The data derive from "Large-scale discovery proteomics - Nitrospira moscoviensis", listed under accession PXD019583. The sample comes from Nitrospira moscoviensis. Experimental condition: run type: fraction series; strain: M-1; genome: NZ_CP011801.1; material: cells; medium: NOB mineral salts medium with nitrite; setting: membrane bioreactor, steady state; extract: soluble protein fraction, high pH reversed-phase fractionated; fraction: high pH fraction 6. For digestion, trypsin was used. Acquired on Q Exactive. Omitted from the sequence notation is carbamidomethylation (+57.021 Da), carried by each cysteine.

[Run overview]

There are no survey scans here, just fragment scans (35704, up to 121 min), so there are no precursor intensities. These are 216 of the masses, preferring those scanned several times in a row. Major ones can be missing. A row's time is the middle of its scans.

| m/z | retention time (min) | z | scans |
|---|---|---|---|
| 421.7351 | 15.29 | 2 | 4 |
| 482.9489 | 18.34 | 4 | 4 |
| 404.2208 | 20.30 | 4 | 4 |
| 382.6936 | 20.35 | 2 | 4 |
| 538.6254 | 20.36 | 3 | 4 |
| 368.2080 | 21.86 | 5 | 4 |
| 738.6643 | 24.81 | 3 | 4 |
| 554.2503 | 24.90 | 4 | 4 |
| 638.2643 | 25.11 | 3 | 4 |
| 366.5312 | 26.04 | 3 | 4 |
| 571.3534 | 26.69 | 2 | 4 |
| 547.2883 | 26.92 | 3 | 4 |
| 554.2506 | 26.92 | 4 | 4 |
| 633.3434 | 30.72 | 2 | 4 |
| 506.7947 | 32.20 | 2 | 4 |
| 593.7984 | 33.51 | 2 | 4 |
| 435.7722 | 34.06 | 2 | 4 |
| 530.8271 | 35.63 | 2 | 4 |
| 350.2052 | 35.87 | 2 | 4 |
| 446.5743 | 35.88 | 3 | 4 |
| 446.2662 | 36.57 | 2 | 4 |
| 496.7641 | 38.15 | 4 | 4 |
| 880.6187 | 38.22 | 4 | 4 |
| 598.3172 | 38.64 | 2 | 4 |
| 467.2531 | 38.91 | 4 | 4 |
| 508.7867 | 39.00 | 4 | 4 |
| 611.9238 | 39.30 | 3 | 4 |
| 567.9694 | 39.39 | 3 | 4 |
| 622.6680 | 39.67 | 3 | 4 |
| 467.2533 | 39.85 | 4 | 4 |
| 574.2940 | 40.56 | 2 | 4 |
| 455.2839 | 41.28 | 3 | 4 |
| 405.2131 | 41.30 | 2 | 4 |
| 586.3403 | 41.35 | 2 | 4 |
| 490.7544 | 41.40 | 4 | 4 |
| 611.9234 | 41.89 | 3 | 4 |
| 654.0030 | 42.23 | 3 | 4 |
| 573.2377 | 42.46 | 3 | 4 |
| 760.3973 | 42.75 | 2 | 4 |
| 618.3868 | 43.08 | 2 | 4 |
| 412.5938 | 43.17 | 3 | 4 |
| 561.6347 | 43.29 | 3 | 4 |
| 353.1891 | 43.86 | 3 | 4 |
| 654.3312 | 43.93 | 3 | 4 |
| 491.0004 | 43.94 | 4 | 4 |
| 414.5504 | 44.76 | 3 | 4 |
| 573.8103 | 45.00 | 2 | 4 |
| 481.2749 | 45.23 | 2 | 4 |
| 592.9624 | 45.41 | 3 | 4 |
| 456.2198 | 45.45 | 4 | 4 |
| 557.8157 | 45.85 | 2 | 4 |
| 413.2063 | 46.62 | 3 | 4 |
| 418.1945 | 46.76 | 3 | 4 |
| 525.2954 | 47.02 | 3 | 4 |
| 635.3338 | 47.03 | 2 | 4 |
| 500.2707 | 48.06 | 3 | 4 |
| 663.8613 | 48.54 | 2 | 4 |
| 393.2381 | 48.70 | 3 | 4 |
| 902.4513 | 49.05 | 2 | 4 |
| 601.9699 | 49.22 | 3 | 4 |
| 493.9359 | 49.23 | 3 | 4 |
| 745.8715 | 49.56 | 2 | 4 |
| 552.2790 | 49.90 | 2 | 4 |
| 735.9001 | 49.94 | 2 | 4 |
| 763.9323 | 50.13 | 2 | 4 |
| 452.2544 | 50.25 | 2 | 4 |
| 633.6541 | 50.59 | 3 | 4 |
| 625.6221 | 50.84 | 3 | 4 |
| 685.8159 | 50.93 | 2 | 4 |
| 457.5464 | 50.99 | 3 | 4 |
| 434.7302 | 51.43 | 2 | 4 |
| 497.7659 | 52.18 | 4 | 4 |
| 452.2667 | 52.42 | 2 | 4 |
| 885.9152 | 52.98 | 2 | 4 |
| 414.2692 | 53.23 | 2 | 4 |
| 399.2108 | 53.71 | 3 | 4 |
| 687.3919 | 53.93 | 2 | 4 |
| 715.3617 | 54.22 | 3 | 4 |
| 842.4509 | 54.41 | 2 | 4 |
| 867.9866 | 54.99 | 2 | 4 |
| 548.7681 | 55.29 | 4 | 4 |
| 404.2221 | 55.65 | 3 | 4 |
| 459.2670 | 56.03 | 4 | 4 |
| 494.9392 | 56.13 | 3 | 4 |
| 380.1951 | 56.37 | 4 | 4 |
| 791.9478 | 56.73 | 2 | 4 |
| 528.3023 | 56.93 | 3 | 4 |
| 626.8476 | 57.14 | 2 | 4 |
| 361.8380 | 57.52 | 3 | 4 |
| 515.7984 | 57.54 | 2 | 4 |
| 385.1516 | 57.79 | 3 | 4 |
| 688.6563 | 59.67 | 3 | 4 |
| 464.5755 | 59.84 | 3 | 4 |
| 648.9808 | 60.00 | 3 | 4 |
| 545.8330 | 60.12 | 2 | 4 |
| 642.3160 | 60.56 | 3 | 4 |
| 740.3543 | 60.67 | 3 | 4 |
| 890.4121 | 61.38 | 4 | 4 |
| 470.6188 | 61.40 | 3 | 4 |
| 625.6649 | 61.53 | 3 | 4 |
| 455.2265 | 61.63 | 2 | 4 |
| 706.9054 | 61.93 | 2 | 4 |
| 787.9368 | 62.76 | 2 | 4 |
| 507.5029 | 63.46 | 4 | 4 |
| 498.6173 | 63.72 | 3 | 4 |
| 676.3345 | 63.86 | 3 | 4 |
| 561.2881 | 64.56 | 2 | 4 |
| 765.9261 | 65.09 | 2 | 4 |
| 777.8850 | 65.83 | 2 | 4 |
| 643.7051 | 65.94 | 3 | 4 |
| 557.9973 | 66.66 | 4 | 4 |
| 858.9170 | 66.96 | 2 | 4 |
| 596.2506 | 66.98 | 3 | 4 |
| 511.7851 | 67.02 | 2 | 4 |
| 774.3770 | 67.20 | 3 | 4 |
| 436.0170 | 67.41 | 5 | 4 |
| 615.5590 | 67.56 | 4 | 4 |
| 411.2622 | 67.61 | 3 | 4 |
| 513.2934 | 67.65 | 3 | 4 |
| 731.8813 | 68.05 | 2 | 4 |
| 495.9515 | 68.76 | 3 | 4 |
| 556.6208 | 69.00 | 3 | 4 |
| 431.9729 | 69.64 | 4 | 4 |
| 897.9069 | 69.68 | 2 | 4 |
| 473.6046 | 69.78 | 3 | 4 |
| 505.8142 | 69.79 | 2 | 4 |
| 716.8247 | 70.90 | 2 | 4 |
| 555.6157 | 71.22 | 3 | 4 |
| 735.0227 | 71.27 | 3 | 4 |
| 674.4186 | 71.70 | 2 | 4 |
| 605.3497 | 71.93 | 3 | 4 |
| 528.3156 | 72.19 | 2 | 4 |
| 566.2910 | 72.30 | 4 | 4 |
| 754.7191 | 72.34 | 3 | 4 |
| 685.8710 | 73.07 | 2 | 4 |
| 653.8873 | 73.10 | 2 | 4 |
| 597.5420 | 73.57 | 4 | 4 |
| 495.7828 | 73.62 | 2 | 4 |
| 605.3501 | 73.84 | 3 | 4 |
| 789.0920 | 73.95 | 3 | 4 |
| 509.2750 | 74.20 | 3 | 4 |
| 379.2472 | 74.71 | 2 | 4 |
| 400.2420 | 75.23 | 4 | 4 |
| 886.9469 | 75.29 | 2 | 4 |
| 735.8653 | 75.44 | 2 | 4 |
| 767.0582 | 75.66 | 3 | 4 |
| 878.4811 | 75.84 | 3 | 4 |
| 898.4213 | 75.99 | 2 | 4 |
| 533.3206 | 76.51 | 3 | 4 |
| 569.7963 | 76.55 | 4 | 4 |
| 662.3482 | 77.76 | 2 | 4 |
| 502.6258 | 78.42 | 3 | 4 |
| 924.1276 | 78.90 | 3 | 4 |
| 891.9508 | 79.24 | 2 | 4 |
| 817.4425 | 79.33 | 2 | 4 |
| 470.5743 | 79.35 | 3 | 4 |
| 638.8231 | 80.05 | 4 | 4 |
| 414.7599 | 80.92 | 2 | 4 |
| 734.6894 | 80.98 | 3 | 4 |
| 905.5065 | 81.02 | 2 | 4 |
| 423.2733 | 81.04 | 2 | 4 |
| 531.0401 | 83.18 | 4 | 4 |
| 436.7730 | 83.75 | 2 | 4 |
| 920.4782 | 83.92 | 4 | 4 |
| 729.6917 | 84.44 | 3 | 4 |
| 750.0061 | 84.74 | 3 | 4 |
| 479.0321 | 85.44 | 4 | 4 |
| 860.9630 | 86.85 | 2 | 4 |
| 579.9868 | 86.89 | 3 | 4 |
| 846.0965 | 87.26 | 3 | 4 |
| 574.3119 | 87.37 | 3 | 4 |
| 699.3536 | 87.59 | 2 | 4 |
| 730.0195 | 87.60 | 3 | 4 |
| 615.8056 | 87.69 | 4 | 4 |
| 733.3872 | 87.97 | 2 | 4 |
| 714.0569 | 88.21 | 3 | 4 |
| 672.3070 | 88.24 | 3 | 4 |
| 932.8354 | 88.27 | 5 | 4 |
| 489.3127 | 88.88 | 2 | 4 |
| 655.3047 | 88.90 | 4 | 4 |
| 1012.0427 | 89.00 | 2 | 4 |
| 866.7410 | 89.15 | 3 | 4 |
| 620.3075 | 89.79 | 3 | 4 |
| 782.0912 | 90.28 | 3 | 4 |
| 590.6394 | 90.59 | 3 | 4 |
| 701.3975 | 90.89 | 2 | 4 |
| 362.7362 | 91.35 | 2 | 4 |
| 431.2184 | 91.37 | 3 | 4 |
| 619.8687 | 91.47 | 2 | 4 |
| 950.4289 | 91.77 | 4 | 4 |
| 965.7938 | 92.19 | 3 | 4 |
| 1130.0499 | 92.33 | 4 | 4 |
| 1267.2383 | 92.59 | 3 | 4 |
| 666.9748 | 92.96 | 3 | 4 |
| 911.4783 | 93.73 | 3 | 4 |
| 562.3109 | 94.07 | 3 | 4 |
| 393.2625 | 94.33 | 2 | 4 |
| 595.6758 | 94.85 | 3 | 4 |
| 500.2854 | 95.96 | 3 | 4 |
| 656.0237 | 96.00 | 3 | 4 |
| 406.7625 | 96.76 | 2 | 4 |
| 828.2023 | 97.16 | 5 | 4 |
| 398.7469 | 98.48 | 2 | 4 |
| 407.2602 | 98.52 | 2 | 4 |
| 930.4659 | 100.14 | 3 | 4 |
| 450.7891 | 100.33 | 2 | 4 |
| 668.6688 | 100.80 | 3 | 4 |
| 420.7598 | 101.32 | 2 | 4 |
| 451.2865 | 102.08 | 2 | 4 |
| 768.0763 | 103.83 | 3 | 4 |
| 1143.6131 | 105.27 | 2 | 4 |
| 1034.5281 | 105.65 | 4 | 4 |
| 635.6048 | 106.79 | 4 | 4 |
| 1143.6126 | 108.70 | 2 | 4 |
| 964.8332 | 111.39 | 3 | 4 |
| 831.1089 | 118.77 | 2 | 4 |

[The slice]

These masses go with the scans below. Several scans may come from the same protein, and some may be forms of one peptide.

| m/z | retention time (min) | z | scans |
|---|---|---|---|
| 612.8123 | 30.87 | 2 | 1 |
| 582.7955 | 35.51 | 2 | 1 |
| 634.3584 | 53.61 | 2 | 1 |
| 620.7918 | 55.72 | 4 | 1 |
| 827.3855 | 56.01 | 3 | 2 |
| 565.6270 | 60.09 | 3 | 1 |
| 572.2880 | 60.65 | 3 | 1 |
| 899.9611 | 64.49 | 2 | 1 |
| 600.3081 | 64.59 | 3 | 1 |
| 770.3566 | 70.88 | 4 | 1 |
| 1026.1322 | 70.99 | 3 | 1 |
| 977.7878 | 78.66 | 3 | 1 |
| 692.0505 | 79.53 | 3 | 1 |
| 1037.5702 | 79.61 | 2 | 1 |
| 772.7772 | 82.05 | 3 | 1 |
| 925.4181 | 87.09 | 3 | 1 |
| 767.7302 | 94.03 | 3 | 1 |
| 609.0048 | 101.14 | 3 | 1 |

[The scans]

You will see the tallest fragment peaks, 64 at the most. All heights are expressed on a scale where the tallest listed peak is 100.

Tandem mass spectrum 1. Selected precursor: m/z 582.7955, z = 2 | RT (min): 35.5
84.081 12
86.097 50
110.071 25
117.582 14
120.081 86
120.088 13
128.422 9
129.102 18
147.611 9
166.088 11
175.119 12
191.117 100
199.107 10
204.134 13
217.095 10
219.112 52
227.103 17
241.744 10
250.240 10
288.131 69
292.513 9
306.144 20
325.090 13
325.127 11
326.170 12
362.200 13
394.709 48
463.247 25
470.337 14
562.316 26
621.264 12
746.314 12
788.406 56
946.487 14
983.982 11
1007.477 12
Suggested sequence: AFSAPEVTGTGK 0.99
Fragment annotation: K-NH3 immonium 84.081, F immonium 120.081, y1-H2O 129.102, a2 191.117, internal PE-CO 199.107, y2 204.134, b2 219.112, internal PE 227.103, b3-H2O 288.131, b3 306.144, internal PEV 326.170, y4 362.200, y8++ 394.709, y5 463.247, y6 562.316, y8 788.406, y10 946.487

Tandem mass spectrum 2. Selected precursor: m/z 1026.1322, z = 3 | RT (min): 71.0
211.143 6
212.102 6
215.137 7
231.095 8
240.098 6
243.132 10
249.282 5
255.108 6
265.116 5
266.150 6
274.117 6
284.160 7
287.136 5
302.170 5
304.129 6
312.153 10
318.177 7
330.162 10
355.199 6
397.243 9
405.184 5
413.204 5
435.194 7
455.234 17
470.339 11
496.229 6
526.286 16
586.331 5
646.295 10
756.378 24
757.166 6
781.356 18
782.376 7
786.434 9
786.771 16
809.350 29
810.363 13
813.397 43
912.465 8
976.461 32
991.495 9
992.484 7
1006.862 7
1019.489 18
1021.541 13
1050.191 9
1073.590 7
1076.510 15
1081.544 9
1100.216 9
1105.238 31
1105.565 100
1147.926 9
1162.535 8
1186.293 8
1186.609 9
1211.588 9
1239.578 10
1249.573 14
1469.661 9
Suggested sequence: DRYPNYPIGYTEQGTASWYGPGFHGNK isolated at M+1 0.95; or DRYPNYPIGYTEQ(deam)GTASWYGPGFHGNK 0.05
Deamidation and a 13C precursor both add about 1 Da.
Fragment annotation for the first candidate: internal GPG 212.102, b2-NH3 255.108, internal QGT 287.136, y3 318.177, y6++ 330.162, b6++ 405.184, b3 435.194, y4 455.234, internal PGFHG 496.229, b5 646.295, y7 756.378, a6 781.356, b6 809.350, y8 813.397, y9 976.461, a8 991.495, b8 1019.489, b9 1076.510, y10 1162.535, a10 1211.588, b10 1239.578, y11 1249.573, b12 1469.661

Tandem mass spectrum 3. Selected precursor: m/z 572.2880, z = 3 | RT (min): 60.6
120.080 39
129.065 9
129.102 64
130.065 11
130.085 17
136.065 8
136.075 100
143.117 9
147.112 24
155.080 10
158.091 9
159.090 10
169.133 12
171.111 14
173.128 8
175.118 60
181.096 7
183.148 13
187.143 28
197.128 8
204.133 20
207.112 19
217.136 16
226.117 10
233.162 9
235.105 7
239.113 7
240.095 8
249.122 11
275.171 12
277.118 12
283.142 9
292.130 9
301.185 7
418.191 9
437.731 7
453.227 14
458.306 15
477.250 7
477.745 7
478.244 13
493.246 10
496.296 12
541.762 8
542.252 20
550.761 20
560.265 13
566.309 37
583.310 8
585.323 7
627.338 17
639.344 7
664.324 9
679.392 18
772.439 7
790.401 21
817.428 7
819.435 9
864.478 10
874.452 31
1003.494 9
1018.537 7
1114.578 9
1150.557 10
Suggested sequence: KNDTTYQNAIIMFR 0.90
Fragment annotation: F immonium 120.080, Y immonium 136.075, y1-NH3 158.091, y1 175.118, b2-NH3 226.117, y3 453.227, b5-H2O 542.252, b5 560.265, y4 566.309, y5 679.392, y7 864.478
Another precursor seems to contribute: AYGLYFEPLNCSKR/3 at m/z 573.28, with b2 235.105, b3 292.130, y7 874.452, y8 1003.494, y9 1150.557

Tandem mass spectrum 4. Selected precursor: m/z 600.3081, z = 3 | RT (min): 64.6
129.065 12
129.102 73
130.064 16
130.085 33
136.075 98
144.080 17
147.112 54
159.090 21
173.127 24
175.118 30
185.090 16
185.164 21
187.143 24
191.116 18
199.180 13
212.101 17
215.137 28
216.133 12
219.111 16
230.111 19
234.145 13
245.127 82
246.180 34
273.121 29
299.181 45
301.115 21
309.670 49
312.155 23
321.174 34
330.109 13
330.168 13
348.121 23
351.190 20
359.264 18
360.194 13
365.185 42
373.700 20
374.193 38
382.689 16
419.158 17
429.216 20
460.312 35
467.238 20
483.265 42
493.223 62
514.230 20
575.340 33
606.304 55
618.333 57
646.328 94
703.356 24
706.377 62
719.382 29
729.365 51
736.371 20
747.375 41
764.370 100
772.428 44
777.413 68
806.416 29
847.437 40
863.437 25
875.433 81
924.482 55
Suggested sequence: AARPSYTQFAMDTLVK 0.99
Fragment annotation: y1-H2O 129.102, y1-NH3 130.085, Y immonium 136.075, y1 147.112, internal PS 185.090, internal TL-CO 187.143, internal FA-CO 191.116, internal TQ-H2O 212.101, internal TL 215.137, internal FA 219.111, internal TQ 230.111, y2 246.180, b3 299.181, internal MDT-H2O 330.109, internal MDT 348.121, y3 359.264, b7-H2O++ 365.185, b7++ 374.193, internal AMDT 419.158, b8-H2O++ 429.216, y4 460.312, b5 483.265, y5 575.340, a6 618.333, b6 646.328, y6 706.377, a7 719.382, b7-H2O 729.365, b7 747.375, y7 777.413, a8 847.437, b8 875.433, y8 924.482
Another precursor seems to contribute: YFRPAEVQSLLGDSSK/3 at m/z 599.64, with y2 234.145, y3 321.174, b3 467.238, y5 493.223, y6 606.304, b6 764.370, b7 863.437

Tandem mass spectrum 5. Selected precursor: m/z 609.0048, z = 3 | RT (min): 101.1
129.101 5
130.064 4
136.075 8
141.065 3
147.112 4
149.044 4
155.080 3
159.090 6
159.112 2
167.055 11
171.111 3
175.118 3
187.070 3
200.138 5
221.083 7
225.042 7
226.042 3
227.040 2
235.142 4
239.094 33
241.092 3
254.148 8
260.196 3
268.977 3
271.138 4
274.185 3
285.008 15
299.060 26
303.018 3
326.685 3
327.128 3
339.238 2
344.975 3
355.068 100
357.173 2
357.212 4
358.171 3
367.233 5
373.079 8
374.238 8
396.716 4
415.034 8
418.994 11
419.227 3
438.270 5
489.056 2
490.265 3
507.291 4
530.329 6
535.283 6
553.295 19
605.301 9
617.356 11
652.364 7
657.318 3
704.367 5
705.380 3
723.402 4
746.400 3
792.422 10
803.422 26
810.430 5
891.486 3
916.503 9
Suggested sequence: PGVLADVASVLGESGVNIK 0.99
Fragment annotation: y1-H2O 129.101, y1 147.112, b2 155.080, b3 254.148, y2 260.196, internal GVN 271.138, a4 339.238, internal ADVA 357.173, y3-NH3 357.212, internal SGVN 358.171, b4 367.233, y3 374.238, b5 438.270, y5 530.329, b6-H2O 535.283, b6 553.295, y6 617.356, b7 652.364, b8 723.402, y7 746.400, b9-H2O 792.422, y8 803.422, b9 810.430, b10-H2O 891.486, y9 916.503

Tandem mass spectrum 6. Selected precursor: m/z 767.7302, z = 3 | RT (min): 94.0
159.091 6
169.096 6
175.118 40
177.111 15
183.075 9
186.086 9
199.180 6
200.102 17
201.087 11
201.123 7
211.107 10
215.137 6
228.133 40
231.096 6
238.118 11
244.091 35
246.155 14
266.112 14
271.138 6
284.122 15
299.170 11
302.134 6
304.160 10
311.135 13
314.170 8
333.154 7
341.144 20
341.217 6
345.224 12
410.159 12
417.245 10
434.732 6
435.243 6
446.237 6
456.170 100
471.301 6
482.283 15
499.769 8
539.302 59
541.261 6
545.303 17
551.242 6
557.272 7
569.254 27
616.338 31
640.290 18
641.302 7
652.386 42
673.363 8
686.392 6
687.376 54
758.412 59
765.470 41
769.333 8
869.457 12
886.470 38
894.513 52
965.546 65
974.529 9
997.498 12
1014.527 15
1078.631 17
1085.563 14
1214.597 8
Suggested sequence: VQIGQFLTEAEAQQAAAQLER 0.99
Fragment annotation: y1 175.118, b2-NH3 211.107, b2 228.133, internal QAA 271.138, internal TEA-H2O 284.122, internal QIG 299.170, internal TEA 302.134, y2 304.160, internal GQF 333.154, b3 341.217, y3 417.245, y8-H2O++ 434.732, internal IGQF 446.237, y4 545.303, y5 616.338, b6 673.363, y6 687.376, y7 758.412, y8 886.470, y9-NH3 997.498, y9 1014.527, y10 1085.563, y11 1214.597

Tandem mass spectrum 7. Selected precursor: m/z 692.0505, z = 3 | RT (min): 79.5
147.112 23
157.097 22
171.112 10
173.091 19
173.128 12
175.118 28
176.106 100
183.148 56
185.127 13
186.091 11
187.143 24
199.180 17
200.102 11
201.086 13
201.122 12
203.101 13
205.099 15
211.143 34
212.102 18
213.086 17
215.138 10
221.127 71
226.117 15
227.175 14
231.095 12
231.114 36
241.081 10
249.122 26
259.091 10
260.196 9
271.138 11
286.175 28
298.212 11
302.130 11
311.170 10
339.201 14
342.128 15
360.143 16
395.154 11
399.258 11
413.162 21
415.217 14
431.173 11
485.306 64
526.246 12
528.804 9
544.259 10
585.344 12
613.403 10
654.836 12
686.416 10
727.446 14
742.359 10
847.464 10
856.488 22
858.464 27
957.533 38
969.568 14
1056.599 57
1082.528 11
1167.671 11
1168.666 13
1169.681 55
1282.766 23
Suggested sequence: FTEETALILSLENKPGALK 0.99
Fragment annotation: y1 147.112, a2 221.127, internal PGA 226.117, b2-H2O 231.114, b2 249.122, y2 260.196, internal TAL 286.175, internal ALI 298.212, internal PGAL 339.201, internal TALI 399.258, internal ETAL 415.217, internal EETA 431.173, y5 485.306, y10++ 528.804, y11++ 585.344, y6 613.403, y7 727.446, y8 856.488, y9 969.568, y10 1056.599, y11 1169.681, y12 1282.766

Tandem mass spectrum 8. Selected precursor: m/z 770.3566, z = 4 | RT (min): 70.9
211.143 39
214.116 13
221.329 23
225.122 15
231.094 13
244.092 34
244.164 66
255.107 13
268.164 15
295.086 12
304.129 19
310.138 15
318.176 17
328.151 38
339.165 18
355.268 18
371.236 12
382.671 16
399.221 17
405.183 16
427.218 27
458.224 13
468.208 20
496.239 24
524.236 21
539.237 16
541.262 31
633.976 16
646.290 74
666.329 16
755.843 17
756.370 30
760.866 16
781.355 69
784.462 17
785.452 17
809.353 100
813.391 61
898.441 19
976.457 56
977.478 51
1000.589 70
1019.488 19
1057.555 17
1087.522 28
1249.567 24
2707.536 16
Suggested sequence: DRYPNYPIGYTEQGTASWYGPGFHGNK isolated at M+3 0.90
Fragment annotation: b2-NH3 255.107, internal PIG 268.164, y3 318.176, b6++ 405.183, b5 646.290, y7 756.370, a6 781.355, b6 809.353, y8 813.391, y9 976.457, b8 1019.488, y11 1249.567

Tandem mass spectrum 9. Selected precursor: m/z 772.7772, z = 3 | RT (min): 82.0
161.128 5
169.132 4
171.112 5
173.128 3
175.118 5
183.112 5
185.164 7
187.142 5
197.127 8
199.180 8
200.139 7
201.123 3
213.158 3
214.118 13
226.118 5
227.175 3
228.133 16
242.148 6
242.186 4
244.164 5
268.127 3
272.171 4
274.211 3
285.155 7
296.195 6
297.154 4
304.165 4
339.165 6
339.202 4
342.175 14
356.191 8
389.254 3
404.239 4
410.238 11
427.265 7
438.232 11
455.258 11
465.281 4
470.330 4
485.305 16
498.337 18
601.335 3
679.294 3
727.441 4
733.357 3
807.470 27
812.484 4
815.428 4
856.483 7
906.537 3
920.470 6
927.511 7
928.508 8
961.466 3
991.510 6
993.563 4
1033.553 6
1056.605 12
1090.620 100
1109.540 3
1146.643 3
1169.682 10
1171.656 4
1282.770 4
Suggested sequence: IKFTEETALILSLENKPGALK isolated at M+1 0.90
Fragment annotation: b2 242.186, b3 389.254, y5 485.305, b5-H2O 601.335, y7 727.441, y8 856.483, b8 920.470, b9 1033.553, y10 1056.605, b10 1146.643, y11 1169.682, y12 1282.770

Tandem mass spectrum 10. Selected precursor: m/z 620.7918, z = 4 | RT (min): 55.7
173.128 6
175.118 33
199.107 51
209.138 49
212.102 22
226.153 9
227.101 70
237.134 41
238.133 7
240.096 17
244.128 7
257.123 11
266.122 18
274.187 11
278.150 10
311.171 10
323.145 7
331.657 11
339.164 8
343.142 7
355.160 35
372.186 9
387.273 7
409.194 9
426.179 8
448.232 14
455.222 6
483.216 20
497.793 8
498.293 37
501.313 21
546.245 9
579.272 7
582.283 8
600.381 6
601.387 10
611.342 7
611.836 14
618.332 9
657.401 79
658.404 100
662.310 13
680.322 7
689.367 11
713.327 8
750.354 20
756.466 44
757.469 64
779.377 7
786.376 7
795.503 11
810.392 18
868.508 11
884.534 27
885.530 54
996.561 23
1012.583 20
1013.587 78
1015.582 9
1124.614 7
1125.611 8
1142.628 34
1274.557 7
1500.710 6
Suggested sequence: HVPNMTVMAPKDENELQHMMK 0.99
Fragment annotation: a2 209.138, b2 237.134, y2 278.150, b6-H2O++ 331.657, y3 409.194, b4 448.232, y4 546.245, b5 579.272, b6-H2O 662.310, b6 680.322, y12++ 750.354, b7 779.377, y10 1274.557

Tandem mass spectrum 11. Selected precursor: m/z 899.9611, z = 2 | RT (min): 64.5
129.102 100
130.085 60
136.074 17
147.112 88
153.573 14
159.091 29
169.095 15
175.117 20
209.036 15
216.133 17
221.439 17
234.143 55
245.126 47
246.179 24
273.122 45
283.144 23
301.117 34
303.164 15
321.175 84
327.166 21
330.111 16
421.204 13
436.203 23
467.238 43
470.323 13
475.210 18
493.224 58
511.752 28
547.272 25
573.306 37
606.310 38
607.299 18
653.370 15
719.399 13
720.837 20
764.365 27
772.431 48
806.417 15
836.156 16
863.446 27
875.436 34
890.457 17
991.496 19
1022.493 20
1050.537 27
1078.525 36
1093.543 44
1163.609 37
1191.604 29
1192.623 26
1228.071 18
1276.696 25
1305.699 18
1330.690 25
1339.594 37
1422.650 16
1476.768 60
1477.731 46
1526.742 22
The same neutral mass as scan 4, at another charge and at about the same time. The peaks in common include that scan's b8, y1 and y2.
Suggested sequence: AARPSYTQFAMDTLVK 0.90
Fragment annotation: y1-H2O 129.102, y1-NH3 130.085, Y immonium 136.074, y1 147.112, y2 246.179, b9++ 511.752, b10++ 547.272, b13++ 720.837, b8 875.436, b9 1022.493, b10 1093.543, b12 1339.594, b13-H2O 1422.650

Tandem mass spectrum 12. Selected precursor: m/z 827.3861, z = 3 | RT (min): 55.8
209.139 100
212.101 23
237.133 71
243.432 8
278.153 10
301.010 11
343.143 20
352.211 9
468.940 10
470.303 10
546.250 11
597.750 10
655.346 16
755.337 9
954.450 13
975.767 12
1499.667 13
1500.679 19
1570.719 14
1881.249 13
Same neutral mass as scan 10, at another charge and at about the same time. The peaks in common include that scan's b2, y2 and y4.
Suggested sequence: HVPNMTVMAPKDENELQHMMK 0.60; or something unlisted 0.40
Fragment annotation: a2 209.139, internal PN 212.101, b2 237.133, y2 278.153, internal PNM 343.143, y4 546.250, y13 1570.719

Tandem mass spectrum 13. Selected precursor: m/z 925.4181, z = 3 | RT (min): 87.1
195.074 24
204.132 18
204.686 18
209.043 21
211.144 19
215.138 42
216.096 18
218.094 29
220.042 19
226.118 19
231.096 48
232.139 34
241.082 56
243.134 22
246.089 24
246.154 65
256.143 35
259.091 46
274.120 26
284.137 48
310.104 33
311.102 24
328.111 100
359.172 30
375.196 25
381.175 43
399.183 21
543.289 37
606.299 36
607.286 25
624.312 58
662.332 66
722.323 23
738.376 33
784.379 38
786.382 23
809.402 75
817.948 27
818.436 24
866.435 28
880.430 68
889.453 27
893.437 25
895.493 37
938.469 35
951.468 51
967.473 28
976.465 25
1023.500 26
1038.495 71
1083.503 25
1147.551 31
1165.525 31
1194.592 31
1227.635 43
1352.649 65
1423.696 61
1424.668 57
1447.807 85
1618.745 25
Suggested sequence: EESVYDTFNAGHAGTGVSAAFGMVEAR isolated at M+1 0.85; or something unlisted 0.15
Fragment annotation: internal GTG 216.096, a2 231.096, b2-H2O 241.082, y2 246.154, b2 259.091, b3-H2O 328.111, y3 375.196, y6 662.332, y7 809.402, y8 880.430, y9 951.468, y10 1038.495, y22++ 1083.503, y12 1194.592, y14 1352.649, y15 1423.696

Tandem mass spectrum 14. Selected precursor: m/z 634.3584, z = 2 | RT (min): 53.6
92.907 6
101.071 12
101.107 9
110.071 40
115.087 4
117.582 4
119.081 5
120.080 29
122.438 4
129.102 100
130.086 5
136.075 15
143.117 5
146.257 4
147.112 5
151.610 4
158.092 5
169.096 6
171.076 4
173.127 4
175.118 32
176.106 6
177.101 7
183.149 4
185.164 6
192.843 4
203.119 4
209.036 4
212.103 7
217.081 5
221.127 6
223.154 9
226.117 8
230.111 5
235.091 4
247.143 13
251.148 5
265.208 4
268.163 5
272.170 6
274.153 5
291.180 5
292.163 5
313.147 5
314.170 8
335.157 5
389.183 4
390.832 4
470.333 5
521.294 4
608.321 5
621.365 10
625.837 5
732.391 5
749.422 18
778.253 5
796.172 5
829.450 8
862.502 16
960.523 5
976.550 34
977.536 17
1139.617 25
Suggested sequence: KYNLQSFIVR 0.99
Fragment annotation: Q immonium 101.071, a1 101.107, F immonium 120.080, Y immonium 136.075, y1-NH3 158.092, y1 175.118, b2-H2O 274.153, b2 292.163, b3-NH3 389.183, y5 621.365, p-NH3++ 625.837, y6-NH3 732.391, y6 749.422, y7 862.502, y8 976.550, y9 1139.617

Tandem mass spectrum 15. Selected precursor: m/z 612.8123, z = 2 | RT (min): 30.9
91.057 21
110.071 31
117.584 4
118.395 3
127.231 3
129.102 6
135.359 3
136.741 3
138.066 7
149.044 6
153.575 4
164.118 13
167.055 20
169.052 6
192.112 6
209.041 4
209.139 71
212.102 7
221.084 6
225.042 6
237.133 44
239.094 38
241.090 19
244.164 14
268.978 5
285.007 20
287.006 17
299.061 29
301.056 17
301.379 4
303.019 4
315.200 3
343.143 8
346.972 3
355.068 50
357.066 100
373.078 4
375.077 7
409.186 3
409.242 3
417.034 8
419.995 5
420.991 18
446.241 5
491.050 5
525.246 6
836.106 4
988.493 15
Suggested sequence: HVPNMTVMAPK 0.90
Fragment annotation: H immonium 110.071, y1-H2O 129.102, a2 209.139, b2 237.133, y2 244.164, y3 315.200, internal PNM 343.143, y4 446.241, y9 988.493

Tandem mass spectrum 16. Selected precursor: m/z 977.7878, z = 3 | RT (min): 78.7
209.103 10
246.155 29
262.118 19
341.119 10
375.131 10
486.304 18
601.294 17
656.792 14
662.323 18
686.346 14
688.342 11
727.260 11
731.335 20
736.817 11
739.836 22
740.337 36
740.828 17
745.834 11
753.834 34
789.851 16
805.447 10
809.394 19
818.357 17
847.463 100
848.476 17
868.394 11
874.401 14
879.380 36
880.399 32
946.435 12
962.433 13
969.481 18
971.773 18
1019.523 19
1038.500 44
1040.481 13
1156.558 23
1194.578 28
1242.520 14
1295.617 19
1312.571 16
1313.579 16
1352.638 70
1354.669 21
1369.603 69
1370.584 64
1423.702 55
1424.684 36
Suggested sequence: REESVYDTFNAGHAGTGVSAAFGMVEAR isolated at M+2 0.90
Fragment annotation: internal HA 209.103, y2 246.155, internal FN 262.118, b5 601.294, b11++ 656.792, y6 662.323, b13++ 753.834, y7 809.394, b16++ 868.394, b7 879.380, b18++ 946.435, b8-H2O 962.433, y10 1038.500, y12 1194.578, y13 1295.617, b11 1312.571, y26-H2O++ 1313.579, y14 1352.638, b12 1369.603, y15 1423.702

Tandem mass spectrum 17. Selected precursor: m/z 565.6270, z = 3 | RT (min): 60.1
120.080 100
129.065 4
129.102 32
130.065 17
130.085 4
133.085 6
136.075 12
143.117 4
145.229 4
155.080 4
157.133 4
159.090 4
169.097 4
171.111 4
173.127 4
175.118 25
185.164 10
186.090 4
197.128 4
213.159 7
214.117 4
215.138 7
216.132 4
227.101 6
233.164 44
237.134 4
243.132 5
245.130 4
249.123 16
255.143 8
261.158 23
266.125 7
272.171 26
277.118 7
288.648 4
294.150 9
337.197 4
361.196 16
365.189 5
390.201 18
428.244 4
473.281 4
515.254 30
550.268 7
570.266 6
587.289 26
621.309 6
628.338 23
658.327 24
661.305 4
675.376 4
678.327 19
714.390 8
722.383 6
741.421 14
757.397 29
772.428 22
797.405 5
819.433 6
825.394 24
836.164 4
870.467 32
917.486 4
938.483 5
Suggested sequence: AGHVANAGFIVAPEWR 0.99
Fragment annotation: F immonium 120.080, b2 129.065, internal VA-CO 143.117, W immonium 159.090, internal AP 169.097, internal VA 171.111, y1 175.118, internal IV-CO 185.164, internal IV 213.159, internal PE 227.101, internal HV 237.134, b3 266.125, y4++ 294.150, a4 337.197, y2 361.196, b4 365.189, b6 550.268, y4-NH3 570.266, y4 587.289, b7 621.309, y5 658.327, b8-NH3 661.305, b8 678.327, y6 757.397, a9 797.405, b9 825.394, y7 870.467, b10 938.483
Another precursor seems to contribute: FIEILGGEPR/2 at m/z 565.81, with b2 261.158, y2 272.171, b3 390.201, y5 515.254, y6 628.338, y7 741.421

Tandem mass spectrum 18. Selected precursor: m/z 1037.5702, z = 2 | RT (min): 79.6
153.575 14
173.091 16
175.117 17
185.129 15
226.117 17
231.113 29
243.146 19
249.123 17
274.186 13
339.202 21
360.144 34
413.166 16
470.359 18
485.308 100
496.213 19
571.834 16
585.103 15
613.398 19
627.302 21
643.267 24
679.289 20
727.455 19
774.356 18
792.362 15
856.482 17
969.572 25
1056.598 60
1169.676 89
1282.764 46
Same neutral mass as scan 7, at another charge and at about the same time. The peaks in common include scan 7's y5, y6, y7, y8, y9, y10, y11 and y12.
Suggested sequence: FTEETALILSLENKPGALK 0.99
Fragment annotation: internal TA 173.091, internal AL 185.129, internal PGA 226.117, b2-H2O 231.113, internal NK 243.146, b2 249.123, internal PGAL 339.202, y5 485.308, y6 613.398, b6 679.289, y7 727.455, b7-H2O 774.356, b7 792.362, y8 856.482, y9 969.572, y10 1056.598, y11 1169.676, y12 1282.764

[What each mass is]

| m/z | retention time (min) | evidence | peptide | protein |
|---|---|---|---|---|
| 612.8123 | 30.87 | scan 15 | HVPNMTVMAPK | dxs |
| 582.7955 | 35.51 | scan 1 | AFSAPEVTGTGK | ACT domain-containing protein (A0A0K2GCP3) |
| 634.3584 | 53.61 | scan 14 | KYNLQSFIVR | rlpA |
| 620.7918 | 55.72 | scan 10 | HVPNMTVMAPKDENELQHMMK | dxs |
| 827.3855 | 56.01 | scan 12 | HVPNMTVMAPKDENELQHMMK (uncertain) | dxs, if the peptide is right |
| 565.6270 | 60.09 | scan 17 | AGHVANAGFIVAPEWR | GCN5-related N-acetyltransferase (A0A0K2G8C5) |
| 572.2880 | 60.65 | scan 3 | KNDTTYQNAIIMFR | GCN5-related N-acetyltransferase (A0A0K2G8C5) |
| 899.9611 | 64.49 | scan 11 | AARPSYTQFAMDTLVK | dxs |
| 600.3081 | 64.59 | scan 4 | AARPSYTQFAMDTLVK | dxs |
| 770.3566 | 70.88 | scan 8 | DRYPNYPIGYTEQGTASWYGPGFHGNK isolated at M+3 | rlpA |
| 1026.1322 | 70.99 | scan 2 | DRYPNYPIGYTEQGTASWYGPGFHGNK isolated at M+1 | rlpA |
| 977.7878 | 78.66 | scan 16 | REESVYDTFNAGHAGTGVSAAFGMVEAR isolated at M+2 | dxs |
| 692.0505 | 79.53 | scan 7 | FTEETALILSLENKPGALK | ACT domain-containing protein (A0A0K2GCP3) |
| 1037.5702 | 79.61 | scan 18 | FTEETALILSLENKPGALK | ACT domain-containing protein (A0A0K2GCP3) |
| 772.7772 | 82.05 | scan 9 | IKFTEETALILSLENKPGALK isolated at M+1 | ACT domain-containing protein (A0A0K2GCP3) |
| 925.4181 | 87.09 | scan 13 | EESVYDTFNAGHAGTGVSAAFGMVEAR isolated at M+1 | dxs |
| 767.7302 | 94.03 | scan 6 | VQIGQFLTEAEAQQAAAQLER | rlpA |
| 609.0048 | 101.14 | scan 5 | PGVLADVASVLGESGVNIK | ACT domain-containing protein (A0A0K2GCP3) |

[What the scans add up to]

- Scans 1, 5, 7, 9 and 18: 4 peptides of ACT domain-containing protein (NITMOv2_2302, A0A0K2GCP3). These scans cover residues 15-45 and 65-85 of its 136 residues.
- Scans 2, 6, 8 and 14: 3 peptides of Probable endolytic peptidoglycan transglycosylase RlpA (rlpA, A0A0K2GDM7). These scans cover residues 33-59 and 190-220 of its 224 residues.
- Scans 3 and 17: 2 peptides of GCN5-related N-acetyltransferase (NITMOv2_0791, A0A0K2G8C5). These scans cover residues 93-108 and 165-178 of its 183 residues.
- Scans 4, 10, 11, 13, 15 and 16: 5 peptides of 1-deoxy-D-xylulose-5-phosphate synthase (dxs, A0A0K2G973). These scans cover residues 103-130, 312-327 and 438-458 of its 648 residues. Scan 12 may belong here too.